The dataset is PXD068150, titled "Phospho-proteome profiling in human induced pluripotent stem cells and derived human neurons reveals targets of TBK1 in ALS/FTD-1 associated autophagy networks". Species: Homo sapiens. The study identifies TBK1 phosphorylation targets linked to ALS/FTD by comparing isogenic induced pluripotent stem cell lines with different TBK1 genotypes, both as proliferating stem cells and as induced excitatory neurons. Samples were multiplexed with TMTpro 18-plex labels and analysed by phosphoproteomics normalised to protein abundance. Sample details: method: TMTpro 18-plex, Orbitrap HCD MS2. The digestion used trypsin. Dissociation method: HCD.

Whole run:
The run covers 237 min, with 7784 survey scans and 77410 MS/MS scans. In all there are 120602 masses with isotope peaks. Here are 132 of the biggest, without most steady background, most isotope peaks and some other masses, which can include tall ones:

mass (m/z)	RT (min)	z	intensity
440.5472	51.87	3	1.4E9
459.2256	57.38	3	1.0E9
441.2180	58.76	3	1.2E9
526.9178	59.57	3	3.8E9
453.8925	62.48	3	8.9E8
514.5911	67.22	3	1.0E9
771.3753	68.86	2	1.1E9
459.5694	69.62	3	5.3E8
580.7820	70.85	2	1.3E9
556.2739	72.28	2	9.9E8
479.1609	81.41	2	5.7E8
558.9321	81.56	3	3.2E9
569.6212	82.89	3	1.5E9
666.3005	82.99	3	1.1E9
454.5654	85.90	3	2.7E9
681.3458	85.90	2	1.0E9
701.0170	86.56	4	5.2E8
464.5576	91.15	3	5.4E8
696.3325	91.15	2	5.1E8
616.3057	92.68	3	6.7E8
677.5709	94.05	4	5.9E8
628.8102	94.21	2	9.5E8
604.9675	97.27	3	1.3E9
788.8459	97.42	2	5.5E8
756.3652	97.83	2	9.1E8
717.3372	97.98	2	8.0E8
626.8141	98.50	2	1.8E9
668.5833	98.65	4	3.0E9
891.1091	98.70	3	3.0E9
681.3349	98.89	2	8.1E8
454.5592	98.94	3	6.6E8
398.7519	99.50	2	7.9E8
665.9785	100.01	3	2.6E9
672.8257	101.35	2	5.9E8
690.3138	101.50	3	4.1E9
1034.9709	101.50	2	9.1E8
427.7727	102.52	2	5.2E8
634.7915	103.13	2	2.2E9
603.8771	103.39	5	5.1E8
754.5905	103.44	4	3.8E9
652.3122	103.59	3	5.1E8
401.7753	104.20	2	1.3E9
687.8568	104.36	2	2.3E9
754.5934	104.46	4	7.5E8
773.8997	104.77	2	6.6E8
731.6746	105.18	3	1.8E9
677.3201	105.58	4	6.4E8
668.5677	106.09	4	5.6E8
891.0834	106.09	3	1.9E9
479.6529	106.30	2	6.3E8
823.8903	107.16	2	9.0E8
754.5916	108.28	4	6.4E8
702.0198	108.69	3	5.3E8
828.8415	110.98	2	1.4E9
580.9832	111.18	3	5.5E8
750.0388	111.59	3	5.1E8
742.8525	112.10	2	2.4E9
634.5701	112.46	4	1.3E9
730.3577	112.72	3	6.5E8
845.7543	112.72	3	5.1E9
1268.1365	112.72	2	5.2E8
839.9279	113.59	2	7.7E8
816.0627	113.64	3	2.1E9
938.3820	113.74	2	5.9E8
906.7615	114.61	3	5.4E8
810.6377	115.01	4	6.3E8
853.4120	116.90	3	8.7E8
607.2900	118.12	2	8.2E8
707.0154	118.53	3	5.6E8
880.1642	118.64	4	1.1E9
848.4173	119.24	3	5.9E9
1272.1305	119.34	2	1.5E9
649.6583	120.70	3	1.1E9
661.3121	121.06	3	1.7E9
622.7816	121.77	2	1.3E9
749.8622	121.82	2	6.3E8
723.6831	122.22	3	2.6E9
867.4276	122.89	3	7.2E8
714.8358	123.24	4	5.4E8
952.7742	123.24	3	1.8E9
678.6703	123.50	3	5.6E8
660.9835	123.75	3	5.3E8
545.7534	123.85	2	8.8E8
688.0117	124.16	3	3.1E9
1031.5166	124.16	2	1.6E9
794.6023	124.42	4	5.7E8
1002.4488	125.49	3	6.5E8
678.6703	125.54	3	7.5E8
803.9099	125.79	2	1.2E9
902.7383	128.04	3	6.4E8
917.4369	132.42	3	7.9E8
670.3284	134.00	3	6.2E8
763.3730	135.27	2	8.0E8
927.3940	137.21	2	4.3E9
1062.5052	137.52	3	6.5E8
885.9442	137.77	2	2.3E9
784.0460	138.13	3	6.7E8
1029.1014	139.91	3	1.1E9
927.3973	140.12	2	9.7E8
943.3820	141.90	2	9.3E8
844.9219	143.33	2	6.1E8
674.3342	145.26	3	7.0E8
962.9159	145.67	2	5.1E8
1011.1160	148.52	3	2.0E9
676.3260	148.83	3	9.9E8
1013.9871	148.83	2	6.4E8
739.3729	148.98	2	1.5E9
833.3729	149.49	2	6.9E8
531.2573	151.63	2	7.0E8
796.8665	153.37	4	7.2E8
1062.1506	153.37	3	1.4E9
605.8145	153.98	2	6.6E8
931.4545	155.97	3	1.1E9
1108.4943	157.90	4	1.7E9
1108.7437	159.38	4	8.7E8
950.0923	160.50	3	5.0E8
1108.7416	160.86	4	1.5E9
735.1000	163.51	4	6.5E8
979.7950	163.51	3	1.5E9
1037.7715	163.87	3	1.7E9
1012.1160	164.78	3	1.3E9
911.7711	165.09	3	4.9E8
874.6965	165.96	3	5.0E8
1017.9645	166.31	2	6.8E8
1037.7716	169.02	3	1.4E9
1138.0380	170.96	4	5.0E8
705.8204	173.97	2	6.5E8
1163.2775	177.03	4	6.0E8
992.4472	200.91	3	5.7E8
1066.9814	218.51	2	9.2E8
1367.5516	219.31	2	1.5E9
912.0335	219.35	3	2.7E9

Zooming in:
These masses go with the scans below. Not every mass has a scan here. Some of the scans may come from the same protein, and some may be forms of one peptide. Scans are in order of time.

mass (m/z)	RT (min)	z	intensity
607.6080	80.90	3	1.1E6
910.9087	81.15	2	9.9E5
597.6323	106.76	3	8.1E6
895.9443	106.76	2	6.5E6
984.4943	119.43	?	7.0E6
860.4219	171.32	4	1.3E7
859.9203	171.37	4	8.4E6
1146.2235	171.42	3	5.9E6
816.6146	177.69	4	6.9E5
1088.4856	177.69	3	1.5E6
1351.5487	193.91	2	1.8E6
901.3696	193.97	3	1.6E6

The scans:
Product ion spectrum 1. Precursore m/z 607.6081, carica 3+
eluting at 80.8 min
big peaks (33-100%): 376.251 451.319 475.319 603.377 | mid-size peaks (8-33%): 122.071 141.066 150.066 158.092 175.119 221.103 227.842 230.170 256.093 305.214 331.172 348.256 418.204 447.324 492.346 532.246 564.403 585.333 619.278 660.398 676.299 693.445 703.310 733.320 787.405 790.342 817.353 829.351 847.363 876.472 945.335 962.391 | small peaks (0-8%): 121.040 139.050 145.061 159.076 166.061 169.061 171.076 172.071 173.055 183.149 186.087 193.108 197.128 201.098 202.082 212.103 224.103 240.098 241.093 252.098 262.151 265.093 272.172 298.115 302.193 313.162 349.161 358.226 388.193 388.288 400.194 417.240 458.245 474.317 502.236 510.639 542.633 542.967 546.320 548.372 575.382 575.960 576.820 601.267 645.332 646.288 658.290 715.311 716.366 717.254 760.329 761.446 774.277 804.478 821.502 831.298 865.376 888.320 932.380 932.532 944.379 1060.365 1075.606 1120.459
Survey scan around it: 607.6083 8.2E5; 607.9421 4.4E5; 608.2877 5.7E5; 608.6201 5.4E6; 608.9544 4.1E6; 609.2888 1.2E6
Peptide matches:
1. (+304.21)-AVQGTDGGGGSNSS(+79.97)SR, probability 0.75
2. (+304.21)-AVQGTDGGGGSNS(+79.97)SSR, probability 0.10
3. (+304.21)-AVQGTDGGGGSNSSS(+79.97)R, probability 0.10
Localization is not certain.
Fragment annotation under the best match: 175.119 [y1 +R], 262.151 [y2 +S], 717.254 [y6], 774.277 [y7 +G], 831.298 [y8 +G], 888.320 [y9 +G], 945.335 [y10 +G], 1060.365 [y11 +D], 376.251 [b1 +(+304.21)-A], 475.319 [b2 +V], 603.377 [b3 +Q], 660.398 [b4 +G], 761.446 [b5 +T], 876.472 [b6 +D], 158.092 [y1-17], 331.172 [y3-98], 418.204 [y4-98], 532.246 [y5-98], 619.278 [y6-98], 676.299 [y7-98], 733.320 [y8-98], 790.342 [y9-98], 847.363 [y10-98], 962.391 [y11-98], 1120.459 [y13-98], 348.256 [a1], 447.324 [a2], 575.382 [a3], 141.066 [internal GT-18], 145.061 [internal GS], 159.076 [internal GT], 172.071 [internal GGG], 173.055 [internal DG], 186.087 [internal QG], 202.082 [internal SN], 305.214 [whole tag]

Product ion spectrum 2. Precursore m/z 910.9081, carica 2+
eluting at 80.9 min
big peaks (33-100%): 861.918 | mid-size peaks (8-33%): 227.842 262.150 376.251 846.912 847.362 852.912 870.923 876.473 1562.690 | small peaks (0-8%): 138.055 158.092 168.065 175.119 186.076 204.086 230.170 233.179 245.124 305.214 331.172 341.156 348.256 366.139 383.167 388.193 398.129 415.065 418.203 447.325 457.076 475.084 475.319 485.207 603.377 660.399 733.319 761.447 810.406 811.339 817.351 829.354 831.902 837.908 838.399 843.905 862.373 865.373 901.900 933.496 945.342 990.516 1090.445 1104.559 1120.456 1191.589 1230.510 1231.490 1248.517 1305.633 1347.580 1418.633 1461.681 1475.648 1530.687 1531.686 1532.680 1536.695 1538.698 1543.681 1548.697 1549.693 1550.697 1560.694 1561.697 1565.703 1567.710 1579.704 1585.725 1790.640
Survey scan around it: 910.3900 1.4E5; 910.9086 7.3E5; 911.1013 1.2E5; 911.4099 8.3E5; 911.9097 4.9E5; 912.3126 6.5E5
Peptide matches:
1. (+304.21)-AVQGTDGGGGSNSS(+79.97)SR, probability 0.85
2. (+304.21)-AVQGTDGGGGSNS(+79.97)SSR, probability 0.15
Localization is not certain.
Fragment annotation under the best match: 175.119 [y1 +R], 262.150 [y2 +S], 945.342 [y10], 376.251 [b1 +(+304.21)-A], 475.319 [b2 +V], 603.377 [b3 +Q], 660.399 [b4 +G], 761.447 [b5 +T], 876.473 [b6 +D], 933.496 [b7 +G], 990.516 [b8 +G], 1104.559 [b10 +GG], 1191.589 [b11 +S], 1305.633 [b12 +N], 158.092 [y1-17], 245.124 [y2-17], 331.172 [y3-98], 418.203 [y4-98], 733.319 [y8-98], 847.362 [y10-98], 1120.456 [y13-98], 1248.517 [y14-98], 1347.580 [y15-98], 1461.681 [b14-98], 348.256 [a1], 447.325 [a2], 861.918 [p-98^2], 901.900 [p-18^2], 305.214 [whole tag]

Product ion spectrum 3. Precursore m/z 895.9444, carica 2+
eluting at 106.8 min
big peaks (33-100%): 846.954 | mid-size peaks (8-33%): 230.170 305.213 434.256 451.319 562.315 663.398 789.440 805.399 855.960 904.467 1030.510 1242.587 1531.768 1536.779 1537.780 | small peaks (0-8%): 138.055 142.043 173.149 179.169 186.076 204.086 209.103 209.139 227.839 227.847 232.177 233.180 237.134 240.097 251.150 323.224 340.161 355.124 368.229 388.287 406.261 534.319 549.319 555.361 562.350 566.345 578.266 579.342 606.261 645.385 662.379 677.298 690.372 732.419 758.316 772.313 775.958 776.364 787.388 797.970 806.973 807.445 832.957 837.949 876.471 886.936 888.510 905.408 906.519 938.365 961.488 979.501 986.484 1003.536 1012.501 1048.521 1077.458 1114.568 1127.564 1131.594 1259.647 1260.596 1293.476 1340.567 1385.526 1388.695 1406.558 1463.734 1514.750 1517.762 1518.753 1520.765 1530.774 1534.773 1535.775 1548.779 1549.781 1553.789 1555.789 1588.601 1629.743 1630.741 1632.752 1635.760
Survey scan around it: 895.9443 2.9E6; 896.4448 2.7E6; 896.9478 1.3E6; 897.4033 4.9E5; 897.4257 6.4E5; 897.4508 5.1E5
Peptide matches:
1. (+304.21)-EQQDVGS(+79.97)PDK(+304.21), probability 0.99
Fragment annotation: 451.319 [y1 +K(+304.21)], 566.345 [y2 +D], 663.398 [y3 +P], 986.484 [y6 +VGS(+79.97)], 434.256 [b1 +(+304.21)-E], 562.315 [b2 +Q], 690.372 [b3 +Q], 805.399 [b4 +D], 904.467 [b5 +V], 961.488 [b6 +G], 1340.567 [b9 +S(+79.97)PD], 549.319 [y2-17], 645.385 [y3-18], 732.419 [y4-98], 789.440 [y5-98], 888.510 [y6-98], 1003.536 [y7-98], 1131.594 [y8-98], 1259.647 [y9-98], 787.388 [b4-18], 1030.510 [b7-98], 1127.564 [b8-98], 1242.587 [b9-98], 406.261 [a1], 534.319 [a2], 662.379 [a3], 876.471 [a5], 846.954 [p-98^2], 886.936 [p-18^2], 305.213 [whole tag]

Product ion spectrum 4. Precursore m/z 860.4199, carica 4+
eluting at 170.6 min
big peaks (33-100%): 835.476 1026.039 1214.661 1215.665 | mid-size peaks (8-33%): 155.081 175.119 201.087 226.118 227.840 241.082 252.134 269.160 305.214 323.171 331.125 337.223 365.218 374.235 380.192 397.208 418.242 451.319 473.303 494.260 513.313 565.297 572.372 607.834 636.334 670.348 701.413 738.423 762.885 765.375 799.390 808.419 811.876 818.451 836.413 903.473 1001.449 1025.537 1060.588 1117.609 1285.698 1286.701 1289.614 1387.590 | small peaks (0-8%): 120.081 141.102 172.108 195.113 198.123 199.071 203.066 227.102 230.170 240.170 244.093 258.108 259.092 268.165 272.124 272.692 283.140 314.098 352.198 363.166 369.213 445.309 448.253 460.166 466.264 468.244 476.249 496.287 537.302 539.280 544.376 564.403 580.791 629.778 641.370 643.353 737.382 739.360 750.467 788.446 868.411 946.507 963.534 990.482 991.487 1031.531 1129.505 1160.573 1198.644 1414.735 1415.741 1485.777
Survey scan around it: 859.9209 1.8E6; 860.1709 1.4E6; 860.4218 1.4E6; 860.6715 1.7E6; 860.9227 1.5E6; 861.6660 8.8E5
Peptide matches:
1. (+304.21)-S(+79.97)VVESDQEEPPGLEAAEAPGPQPPQPLQR isolated at M+2, probability 0.99
Fragment annotation: 175.119 [y1 +R], 513.313 [y4 +PLQ], 641.370 [y5 +Q], 738.423 [y6 +P], 835.476 [y7 +P], 418.242 [y7^2], 963.534 [y8 +Q], 1060.588 [y9 +P], 1117.609 [y10 +G], 1214.661 [y11 +P], 607.834 [y11^2], 1285.698 [y12 +A], 643.353 [y12^2], 1414.735 [y13 +E], 1485.777 [y14 +A], 1025.537 [y20^2], 670.348 [b3 +(+304.21)-S(+79.97)VV], 799.390 [b4 +E], 1001.449 [b6 +SD], 1129.505 [b7 +Q], 1387.590 [b9 +EE], 496.287 [y4-17], 818.451 [y7-17], 946.507 [y8-17], 473.303 [b2-98], 572.372 [b3-98], 701.413 [b4-98], 788.446 [b5-98], 868.411 [b5-18], 903.473 [b6-98], 1031.531 [b7-98], 1160.573 [b8-98], 1289.614 [b9-98], 155.081 [internal PG], 195.113 [internal PP], 198.123 [internal PQ-28], 201.087 [internal EA], 203.066 [internal SD], 226.118 [internal PQ], 227.102 [internal EP], 241.082 [internal EE-18], 244.093 [internal DQ], 252.134 [internal PPG], 258.108 [internal QE], 259.092 [internal EE], 268.165 [internal PGL], 272.124 [internal EAA], 283.140 [internal GPQ], 323.171 [internal PQP], 331.125 [internal SDQ], 365.218 [internal PPGL], 380.192 [internal PGPQ], 397.208 [internal PGLE], 460.166 [internal ESDQ], 468.244 [internal PGLEA], 494.260 [internal PPGLE], 539.280 [internal PGLEAA], 565.297 [internal PPGLEA], 305.214 [whole tag], 1026.039 [y20^2 M+1], 1215.665 [y11 M+1], 1286.701 [y12 M+1], 1415.741 [y13 M+1]

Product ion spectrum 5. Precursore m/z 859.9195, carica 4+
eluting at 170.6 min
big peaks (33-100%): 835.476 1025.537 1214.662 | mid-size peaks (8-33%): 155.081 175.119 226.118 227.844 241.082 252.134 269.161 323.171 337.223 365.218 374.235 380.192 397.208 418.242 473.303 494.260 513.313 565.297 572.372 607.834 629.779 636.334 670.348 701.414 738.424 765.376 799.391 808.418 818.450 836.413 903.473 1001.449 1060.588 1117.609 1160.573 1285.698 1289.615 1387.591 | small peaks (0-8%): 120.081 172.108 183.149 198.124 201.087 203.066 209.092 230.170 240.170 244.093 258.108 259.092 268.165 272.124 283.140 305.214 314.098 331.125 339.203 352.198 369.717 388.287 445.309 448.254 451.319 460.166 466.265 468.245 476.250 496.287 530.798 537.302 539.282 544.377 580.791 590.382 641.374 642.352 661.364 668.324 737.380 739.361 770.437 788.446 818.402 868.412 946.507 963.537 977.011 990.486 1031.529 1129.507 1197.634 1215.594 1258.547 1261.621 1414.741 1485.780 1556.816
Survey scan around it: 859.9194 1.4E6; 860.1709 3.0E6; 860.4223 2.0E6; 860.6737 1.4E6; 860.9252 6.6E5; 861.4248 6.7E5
Peptide matches:
1. (+304.21)-S(+79.97)VVESDQEEPPGLEAAEAPGPQPPQPLQR, probability 0.99
Fragment annotation: 175.119 [y1 +R], 513.313 [y4 +PLQ], 641.374 [y5 +Q], 738.424 [y6 +P], 369.717 [y6^2], 835.476 [y7 +P], 418.242 [y7^2], 963.537 [y8 +Q], 1060.588 [y9 +P], 530.798 [y9^2], 1117.609 [y10 +G], 1214.662 [y11 +P], 607.834 [y11^2], 1285.698 [y12 +A], 1414.741 [y13 +E], 1485.780 [y14 +A], 1556.816 [y15 +A], 977.011 [y19^2], 1025.537 [y20^2 +P], 670.348 [b3 +(+304.21)-S(+79.97)VV], 799.391 [b4 +E], 1001.449 [b6 +SD], 1129.507 [b7 +Q], 1258.547 [b8 +E], 1387.591 [b9 +E], 496.287 [y4-17], 818.450 [y7-17], 946.507 [y8-17], 1197.634 [y11-17], 473.303 [b2-98], 572.372 [b3-98], 701.414 [b4-98], 788.446 [b5-98], 868.412 [b5-18], 903.473 [b6-98], 1031.529 [b7-98], 1160.573 [b8-98], 1289.615 [b9-98], 642.352 [a3], 155.081 [internal PG], 198.124 [internal PQ-28], 201.087 [internal EA], 203.066 [internal SD], 226.118 [internal PQ], 241.082 [internal EE-18], 244.093 [internal DQ], 252.134 [internal PPG], 258.108 [internal QE], 259.092 [internal EE], 268.165 [internal PGL], 272.124 [internal EAA], 283.140 [internal GPQ], 323.171 [internal PQP], 331.125 [internal SDQ], 339.203 [internal QPL], 365.218 [internal PPGL], 380.192 [internal PGPQ], 397.208 [internal PGLE], 460.166 [internal ESDQ], 468.245 [internal PGLEA], 494.260 [internal PPGLE], 539.282 [internal PGLEAA], 565.297 [internal PPGLEA], 661.364 [internal PPQPLQ], 305.214 [whole tag]

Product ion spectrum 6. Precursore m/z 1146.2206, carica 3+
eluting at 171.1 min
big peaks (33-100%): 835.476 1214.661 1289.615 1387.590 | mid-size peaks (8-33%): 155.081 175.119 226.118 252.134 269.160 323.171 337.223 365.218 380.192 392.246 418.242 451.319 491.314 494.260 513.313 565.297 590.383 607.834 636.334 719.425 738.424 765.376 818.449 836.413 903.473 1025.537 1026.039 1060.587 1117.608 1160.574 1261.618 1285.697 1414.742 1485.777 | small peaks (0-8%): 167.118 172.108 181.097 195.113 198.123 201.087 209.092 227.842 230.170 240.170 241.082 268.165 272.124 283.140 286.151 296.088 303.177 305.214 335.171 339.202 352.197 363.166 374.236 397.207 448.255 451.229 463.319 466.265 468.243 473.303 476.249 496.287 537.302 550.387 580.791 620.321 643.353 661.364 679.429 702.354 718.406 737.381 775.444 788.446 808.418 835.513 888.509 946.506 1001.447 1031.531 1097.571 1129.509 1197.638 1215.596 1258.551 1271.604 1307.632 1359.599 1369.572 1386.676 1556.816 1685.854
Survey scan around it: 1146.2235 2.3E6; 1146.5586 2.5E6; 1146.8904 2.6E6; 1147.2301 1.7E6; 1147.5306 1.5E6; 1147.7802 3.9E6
The same neutral mass as scan 5, in a different charge state and at about the same time. A modification may sit on another residue here, which would move the fragments between the two sites. The peaks in common include that scan's y10, y11, y11^2, y12, y13, y14, y15 and y20^2.
Peptide matches:
1. (+304.21)-SVVES(+79.97)DQEEPPGLEAAEAPGPQPPQPLQR, probability 0.99
Fragment annotation: 175.119 [y1 +R], 303.177 [y2 +Q], 513.313 [y4 +PL], 738.424 [y6 +PQ], 835.476 [y7 +P], 418.242 [y7^2], 1060.587 [y9 +PQ], 1117.608 [y10 +G], 1214.661 [y11 +P], 607.834 [y11^2], 1285.697 [y12 +A], 643.353 [y12^2], 1414.742 [y13 +E], 1485.777 [y14 +A], 1556.816 [y15 +A], 1685.854 [y16 +E], 1025.537 [y20^2], 392.246 [b1 +(+304.21)-S], 491.314 [b2 +V], 590.383 [b3 +V], 719.425 [b4 +E], 1001.447 [b6 +S(+79.97)D], 1129.509 [b7 +Q], 1258.551 [b8 +E], 1387.590 [b9 +E], 286.151 [y2-17], 496.287 [y4-17], 818.449 [y7-17], 946.506 [y8-17], 1197.638 [y11-17], 473.303 [b2-18], 788.446 [b5-98], 903.473 [b6-98], 1031.531 [b7-98], 1160.574 [b8-98], 1289.615 [b9-98], 1369.572 [b9-18], 1386.676 [b10-98], 463.319 [a2], 1359.599 [a9], 155.081 [internal PG], 167.118 [internal PP-28], 195.113 [internal PP], 198.123 [internal PQ-28], 201.087 [internal EA], 226.118 [internal PQ], 252.134 [internal PPG], 268.165 [internal PGL], 272.124 [internal EAA], 283.140 [internal GPQ], 323.171 [internal PQP], 339.202 [internal QPL], 365.218 [internal PPGL], 380.192 [internal PGPQ], 397.207 [internal PGLE], 451.229 [internal QPPQ], 468.243 [internal PGLEA], 494.260 [internal PPGLE], 565.297 [internal PPGLEA], 661.364 [internal PPQPLQ], 305.214 [whole tag], 1026.039 [y20^2 M+1]

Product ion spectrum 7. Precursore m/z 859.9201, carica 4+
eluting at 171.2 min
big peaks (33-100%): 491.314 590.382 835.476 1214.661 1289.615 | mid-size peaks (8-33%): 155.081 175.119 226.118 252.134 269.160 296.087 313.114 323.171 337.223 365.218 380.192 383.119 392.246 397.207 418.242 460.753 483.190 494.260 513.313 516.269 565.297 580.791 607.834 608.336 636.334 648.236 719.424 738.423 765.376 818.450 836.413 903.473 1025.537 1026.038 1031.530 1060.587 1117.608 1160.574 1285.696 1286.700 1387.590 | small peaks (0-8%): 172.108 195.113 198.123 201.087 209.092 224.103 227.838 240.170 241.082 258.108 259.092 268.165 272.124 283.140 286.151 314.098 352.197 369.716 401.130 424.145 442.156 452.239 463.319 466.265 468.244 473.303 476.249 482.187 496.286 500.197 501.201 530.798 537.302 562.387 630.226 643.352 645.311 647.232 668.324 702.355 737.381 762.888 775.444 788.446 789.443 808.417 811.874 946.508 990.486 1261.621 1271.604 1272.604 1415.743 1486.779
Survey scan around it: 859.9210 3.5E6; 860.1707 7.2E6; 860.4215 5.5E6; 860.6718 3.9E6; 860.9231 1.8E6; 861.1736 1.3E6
Same precursor as scan 5. A modification may sit on another residue here, which would move the fragments between the two sites. The peaks in common include scan 5's y7^2, y9, y9^2, y10, y11, y11^2, y12 and y20^2.
Peptide matches:
1. (+304.21)-SVVES(+79.97)DQEEPPGLEAAEAPGPQPPQPLQR, probability 0.99
Fragment annotation: 175.119 [y1 +R], 513.313 [y4 +PLQ], 738.423 [y6 +PQ], 369.716 [y6^2], 835.476 [y7 +P], 418.242 [y7^2], 1060.587 [y9 +PQ], 530.798 [y9^2], 1117.608 [y10 +G], 1214.661 [y11 +P], 607.834 [y11^2], 1285.696 [y12 +A], 643.352 [y12^2], 1025.537 [y20^2], 392.246 [b1 +(+304.21)-S], 491.314 [b2 +V], 590.382 [b3 +V], 719.424 [b4 +E], 1387.590 [b9], 286.151 [y2-17], 496.286 [y4-17], 818.450 [y7-17], 946.508 [y8-17], 473.303 [b2-18], 788.446 [b5-98], 903.473 [b6-98], 1031.530 [b7-98], 1160.574 [b8-98], 1289.615 [b9-98], 463.319 [a2], 562.387 [a3], 155.081 [internal PG], 195.113 [internal PP], 198.123 [internal PQ-28], 201.087 [internal EA], 226.118 [internal PQ], 241.082 [internal EE-18], 252.134 [internal PPG], 258.108 [internal QE], 259.092 [internal EE], 268.165 [internal PGL], 272.124 [internal EAA], 283.140 [internal GPQ], 323.171 [internal PQP], 365.218 [internal PPGL], 380.192 [internal PGPQ], 397.207 [internal PGLE], 468.244 [internal PGLEA], 494.260 [internal PPGLE], 565.297 [internal PPGLEA], 608.336 [y11^2 M+1], 1026.038 [y20^2 M+1], 1286.700 [y12 M+1]

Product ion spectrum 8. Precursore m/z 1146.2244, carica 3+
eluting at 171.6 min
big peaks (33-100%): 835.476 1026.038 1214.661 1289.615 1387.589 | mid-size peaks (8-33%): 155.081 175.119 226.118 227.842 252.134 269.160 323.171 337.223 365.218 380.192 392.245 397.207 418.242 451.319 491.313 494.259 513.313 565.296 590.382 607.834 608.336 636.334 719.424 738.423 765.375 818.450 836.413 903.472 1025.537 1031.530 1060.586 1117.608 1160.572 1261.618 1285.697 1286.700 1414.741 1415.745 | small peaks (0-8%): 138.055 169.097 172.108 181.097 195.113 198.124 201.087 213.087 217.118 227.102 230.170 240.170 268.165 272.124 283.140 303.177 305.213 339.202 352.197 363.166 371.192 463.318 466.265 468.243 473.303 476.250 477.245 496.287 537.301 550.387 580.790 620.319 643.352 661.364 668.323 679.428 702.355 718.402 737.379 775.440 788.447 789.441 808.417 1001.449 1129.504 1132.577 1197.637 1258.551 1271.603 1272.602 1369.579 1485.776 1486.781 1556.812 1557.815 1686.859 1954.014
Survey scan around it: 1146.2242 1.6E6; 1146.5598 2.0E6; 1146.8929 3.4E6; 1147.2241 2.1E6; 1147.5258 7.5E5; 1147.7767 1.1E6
Same neutral mass as scan 7, at another charge and at about the same time. Recurring here: that scan's y7^2, y9, y10, y11, y11^2, y12, y12^2 and y20^2.
Peptide matches:
1. (+304.21)-SVVES(+79.97)DQEEPPGLEAAEAPGPQPPQPLQR, probability 0.99
Fragment annotation: 175.119 [y1 +R], 303.177 [y2 +Q], 513.313 [y4 +PL], 738.423 [y6 +PQ], 835.476 [y7 +P], 418.242 [y7^2], 1060.586 [y9 +PQ], 1117.608 [y10 +G], 1214.661 [y11 +P], 607.834 [y11^2], 1285.697 [y12 +A], 643.352 [y12^2], 1414.741 [y13 +E], 1485.776 [y14 +A], 1556.812 [y15 +A], 1025.537 [y20^2], 392.245 [b1 +(+304.21)-S], 491.313 [b2 +V], 590.382 [b3 +V], 719.424 [b4 +E], 1001.449 [b6 +S(+79.97)D], 1129.504 [b7 +Q], 1258.551 [b8 +E], 1387.589 [b9 +E], 496.287 [y4-17], 818.450 [y7-17], 1197.637 [y11-17], 473.303 [b2-18], 788.447 [b5-98], 903.472 [b6-98], 1031.530 [b7-98], 1160.572 [b8-98], 1289.615 [b9-98], 1369.579 [b9-18], 463.318 [a2], 155.081 [internal PG], 169.097 [internal AP], 195.113 [internal PP], 198.124 [internal PQ-28], 201.087 [internal EA], 226.118 [internal PQ], 227.102 [internal EP], 252.134 [internal PPG], 268.165 [internal PGL], 272.124 [internal EAA], 283.140 [internal GPQ], 323.171 [internal PQP], 339.202 [internal QPL], 365.218 [internal PPGL], 371.192 [internal GLEA], 380.192 [internal PGPQ], 397.207 [internal PGLE], 468.243 [internal PGLEA], 477.245 [internal PGPQP], 494.259 [internal PPGLE], 565.296 [internal PPGLEA], 661.364 [internal PPQPLQ], 305.213 [whole tag], 608.336 [y11^2 M+1], 1026.038 [y20^2 M+1], 1286.700 [y12 M+1], 1415.745 [y13 M+1], 1486.781 [y14 M+1], 1557.815 [y15 M+1]

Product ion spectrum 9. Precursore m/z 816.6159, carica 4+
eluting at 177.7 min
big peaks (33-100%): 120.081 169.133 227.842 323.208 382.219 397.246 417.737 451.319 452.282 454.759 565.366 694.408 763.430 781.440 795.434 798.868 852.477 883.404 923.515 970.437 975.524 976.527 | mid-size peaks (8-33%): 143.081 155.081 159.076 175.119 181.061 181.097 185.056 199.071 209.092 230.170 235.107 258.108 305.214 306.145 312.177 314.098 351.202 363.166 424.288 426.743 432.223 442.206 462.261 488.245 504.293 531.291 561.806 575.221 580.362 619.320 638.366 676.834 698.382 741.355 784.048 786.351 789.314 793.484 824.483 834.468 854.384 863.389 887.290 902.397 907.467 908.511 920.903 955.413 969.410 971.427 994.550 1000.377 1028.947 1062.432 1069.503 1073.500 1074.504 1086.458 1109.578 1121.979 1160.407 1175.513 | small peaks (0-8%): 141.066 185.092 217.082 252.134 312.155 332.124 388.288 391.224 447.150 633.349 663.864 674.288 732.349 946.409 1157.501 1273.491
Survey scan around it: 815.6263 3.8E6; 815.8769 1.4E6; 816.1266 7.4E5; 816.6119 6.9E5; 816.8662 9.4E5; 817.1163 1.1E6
Peptide matches:
1. (+304.21)-FLESAAADFS(+79.97)DEDEDDDVDGREK(+304.21), probability 0.99
Fragment annotation: 451.319 [y1 +K(+304.21)], 580.362 [y2 +E], 793.484 [y4 +GR], 397.246 [y4^2], 908.511 [y5 +D], 454.759 [y5^2], 504.293 [y6^2 +V], 561.806 [y7^2 +D], 619.320 [y8^2 +D], 676.834 [y9^2 +D], 741.355 [y10^2 +E], 798.868 [y11^2 +D], 863.389 [y12^2 +E], 920.903 [y13^2 +D], 452.282 [b1 +(+304.21)-F], 565.366 [b2 +L], 694.408 [b3 +E], 781.440 [b4 +S], 852.477 [b5 +A], 923.515 [b6 +A], 994.550 [b7 +A], 1109.578 [b8 +D], 732.349 [y10-18^2], 854.384 [y12-18^2], 955.413 [y14-98^2], 1028.947 [y15-98^2], 1086.458 [y16-98^2], 1121.979 [y17-98^2], 1157.501 [y18-98^2], 763.430 [b4-18], 834.468 [b5-18], 424.288 [a1], 824.483 [a5], 141.066 [internal SA-18], 143.081 [internal AA], 159.076 [internal SA], 199.071 [internal ES-18], 217.082 [internal ES], 258.108 [internal AAD], 120.081 [imm. F], 305.214 [whole tag]

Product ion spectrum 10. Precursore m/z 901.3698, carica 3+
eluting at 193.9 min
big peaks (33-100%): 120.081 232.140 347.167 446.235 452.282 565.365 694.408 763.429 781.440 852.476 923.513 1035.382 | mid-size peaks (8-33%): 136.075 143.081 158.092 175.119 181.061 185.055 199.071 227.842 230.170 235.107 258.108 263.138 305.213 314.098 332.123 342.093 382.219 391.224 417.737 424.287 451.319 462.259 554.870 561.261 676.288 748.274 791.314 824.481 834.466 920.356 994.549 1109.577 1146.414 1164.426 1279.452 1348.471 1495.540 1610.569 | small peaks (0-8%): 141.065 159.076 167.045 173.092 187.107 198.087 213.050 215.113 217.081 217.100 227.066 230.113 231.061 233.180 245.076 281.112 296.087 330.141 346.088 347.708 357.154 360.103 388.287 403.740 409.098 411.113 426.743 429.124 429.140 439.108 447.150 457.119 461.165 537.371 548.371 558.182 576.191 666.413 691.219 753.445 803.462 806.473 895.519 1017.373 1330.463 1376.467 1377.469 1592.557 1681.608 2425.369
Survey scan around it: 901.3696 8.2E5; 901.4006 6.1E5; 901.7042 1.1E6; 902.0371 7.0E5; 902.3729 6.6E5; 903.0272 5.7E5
Against scan 9, this peptide measures about 561.35 Da lighter. Recurring here: scan 9's b1, b2, b3, b4, b5, b6, b7 and b8. Shifted by that mass: that scan's y4 to 232.140 (y2 here), y5 to 347.167 (y3 here).
Peptide matches:
1. (+304.21)-FLESAAADFS(+79.97)DEDEDDDVDGR, probability 0.99
Fragment annotation: 175.119 [y1 +R], 232.140 [y2 +G], 347.167 [y3 +D], 446.235 [y4 +V], 561.261 [y5 +D], 676.288 [y6 +D], 791.314 [y7 +D], 920.356 [y8 +E], 1035.382 [y9 +D], 1164.426 [y10 +E], 1279.452 [y11 +D], 452.282 [b1 +(+304.21)-F], 565.365 [b2 +L], 694.408 [b3 +E], 781.440 [b4 +S], 852.476 [b5 +A], 923.513 [b6 +A], 994.549 [b7 +A], 1109.577 [b8 +D], 158.092 [y1-17], 215.113 [y2-17], 330.141 [y3-17], 1017.373 [y9-18], 1146.414 [y10-18], 1348.471 [y12-98], 1495.540 [y13-98], 748.274 [y13-98^2], 1610.569 [y14-98], 1681.608 [y15-98], 763.429 [b4-18], 834.466 [b5-18], 424.287 [a1], 537.371 [a2], 666.413 [a3], 753.445 [a4], 824.481 [a5], 895.519 [a6], 141.065 [internal SA-18], 143.081 [internal AA], 159.076 [internal SA], 199.071 [internal ES-18], 217.081 [internal ES], 227.066 [internal DE-18], 230.113 [internal SAA], 231.061 [internal DD], 245.076 [internal DE], 258.108 [internal AAD], 342.093 [internal DED-18], 346.088 [internal DDD], 360.103 [internal DED], 120.081 [imm. F], 305.213 [whole tag]

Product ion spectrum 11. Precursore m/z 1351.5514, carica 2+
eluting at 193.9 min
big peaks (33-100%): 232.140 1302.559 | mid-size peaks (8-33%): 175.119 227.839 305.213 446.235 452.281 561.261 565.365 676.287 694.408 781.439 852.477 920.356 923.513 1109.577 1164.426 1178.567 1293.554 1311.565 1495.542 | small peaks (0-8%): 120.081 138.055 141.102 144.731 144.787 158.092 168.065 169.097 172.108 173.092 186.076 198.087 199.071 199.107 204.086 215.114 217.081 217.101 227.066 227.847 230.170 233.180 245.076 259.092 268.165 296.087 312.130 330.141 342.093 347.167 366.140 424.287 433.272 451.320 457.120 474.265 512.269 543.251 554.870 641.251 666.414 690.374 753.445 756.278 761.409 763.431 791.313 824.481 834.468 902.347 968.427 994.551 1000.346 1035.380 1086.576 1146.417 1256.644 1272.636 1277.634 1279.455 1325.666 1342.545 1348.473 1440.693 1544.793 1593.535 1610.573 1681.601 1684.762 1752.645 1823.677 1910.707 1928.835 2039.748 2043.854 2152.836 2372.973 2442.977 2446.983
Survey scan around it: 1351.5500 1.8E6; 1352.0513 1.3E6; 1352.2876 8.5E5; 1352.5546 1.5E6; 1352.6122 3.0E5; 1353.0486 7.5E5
The same neutral mass as scan 10, in a different charge state and at about the same time. Shared peaks include scan 10's y4, y5, y6, y7, y8, y9, y10 and y11.
Peptide matches:
1. (+304.21)-FLESAAADFS(+79.97)DEDEDDDVDGR, probability 0.99
Fragment annotation: 175.119 [y1 +R], 232.140 [y2 +G], 347.167 [y3 +D], 446.235 [y4 +V], 561.261 [y5 +D], 676.287 [y6 +D], 791.313 [y7 +D], 920.356 [y8 +E], 1035.380 [y9 +D], 1164.426 [y10 +E], 1279.455 [y11 +D], 452.281 [b1 +(+304.21)-F], 565.365 [b2 +L], 694.408 [b3 +E], 781.439 [b4 +S], 852.477 [b5 +A], 923.513 [b6 +A], 994.551 [b7 +A], 1109.577 [b8 +D], 1256.644 [b9 +F], 158.092 [y1-17], 215.114 [y2-17], 330.141 [y3-17], 543.251 [y5-18], 902.347 [y8-18], 1146.417 [y10-18], 1348.473 [y12-98], 1495.542 [y13-98], 1610.573 [y14-98], 1681.601 [y15-98], 1752.645 [y16-98], 1823.677 [y17-98], 1910.707 [y18-98], 2039.748 [y19-98], 2152.836 [y20-98], 763.431 [b4-18], 834.468 [b5-18], 1325.666 [b10-98], 1440.693 [b11-98], 1684.762 [b13-98], 1928.835 [b15-98], 2043.854 [b16-98], 2372.973 [b19-98], 424.287 [a1], 666.414 [a3], 753.445 [a4], 824.481 [a5], 1302.559 [p-98^2], 1342.545 [p-18^2], 199.071 [internal ES-18], 217.081 [internal ES], 227.066 [internal DE-18], 245.076 [internal DE], 120.081 [imm. F], 305.213 [whole tag]

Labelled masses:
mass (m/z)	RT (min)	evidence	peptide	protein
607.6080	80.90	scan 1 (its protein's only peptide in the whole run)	(+304.21)-AVQGTDGGGGSNSS(+79.97)SR (site uncertain)	OSBPL10 (rests on one peptide)
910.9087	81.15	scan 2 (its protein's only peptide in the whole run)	(+304.21)-AVQGTDGGGGSNSS(+79.97)SR (site uncertain)	OSBPL10 (rests on one peptide)
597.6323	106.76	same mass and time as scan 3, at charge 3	(+304.21)-EQQDVGS(+79.97)PDK(+304.21)	WNK2
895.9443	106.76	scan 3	(+304.21)-EQQDVGS(+79.97)PDK(+304.21)	WNK2
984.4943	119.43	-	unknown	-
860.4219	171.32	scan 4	(+304.21)-S(+79.97)VVESDQEEPPGLEAAEAPGPQPPQPLQR isolated at M+2	WNK2
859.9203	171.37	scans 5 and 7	(+304.21)-S(+79.97)VVESDQEEPPGLEAAEAPGPQPPQPLQR	WNK2
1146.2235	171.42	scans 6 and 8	(+304.21)-SVVES(+79.97)DQEEPPGLEAAEAPGPQPPQPLQR	WNK2
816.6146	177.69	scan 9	(+304.21)-FLESAAADFS(+79.97)DEDEDDDVDGREK(+304.21)	STRN
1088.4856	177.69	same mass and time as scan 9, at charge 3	(+304.21)-FLESAAADFS(+79.97)DEDEDDDVDGREK(+304.21)	STRN
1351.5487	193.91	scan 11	(+304.21)-FLESAAADFS(+79.97)DEDEDDDVDGR	STRN
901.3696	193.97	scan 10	(+304.21)-FLESAAADFS(+79.97)DEDEDDDVDGR	STRN

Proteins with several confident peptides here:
- Scans 3, 4, 5, 6, 7 and 8: 2 peptides of Serine/threonine-protein kinase WNK2 (WNK2, Q9Y3S1). These scans cover residues 45-73 and 554-563 of its 2297 residues.
- Scans 9, 10 and 11: 2 peptides of Striatin (STRN, O43815). These scans cover residues 236-258 of its 780 residues.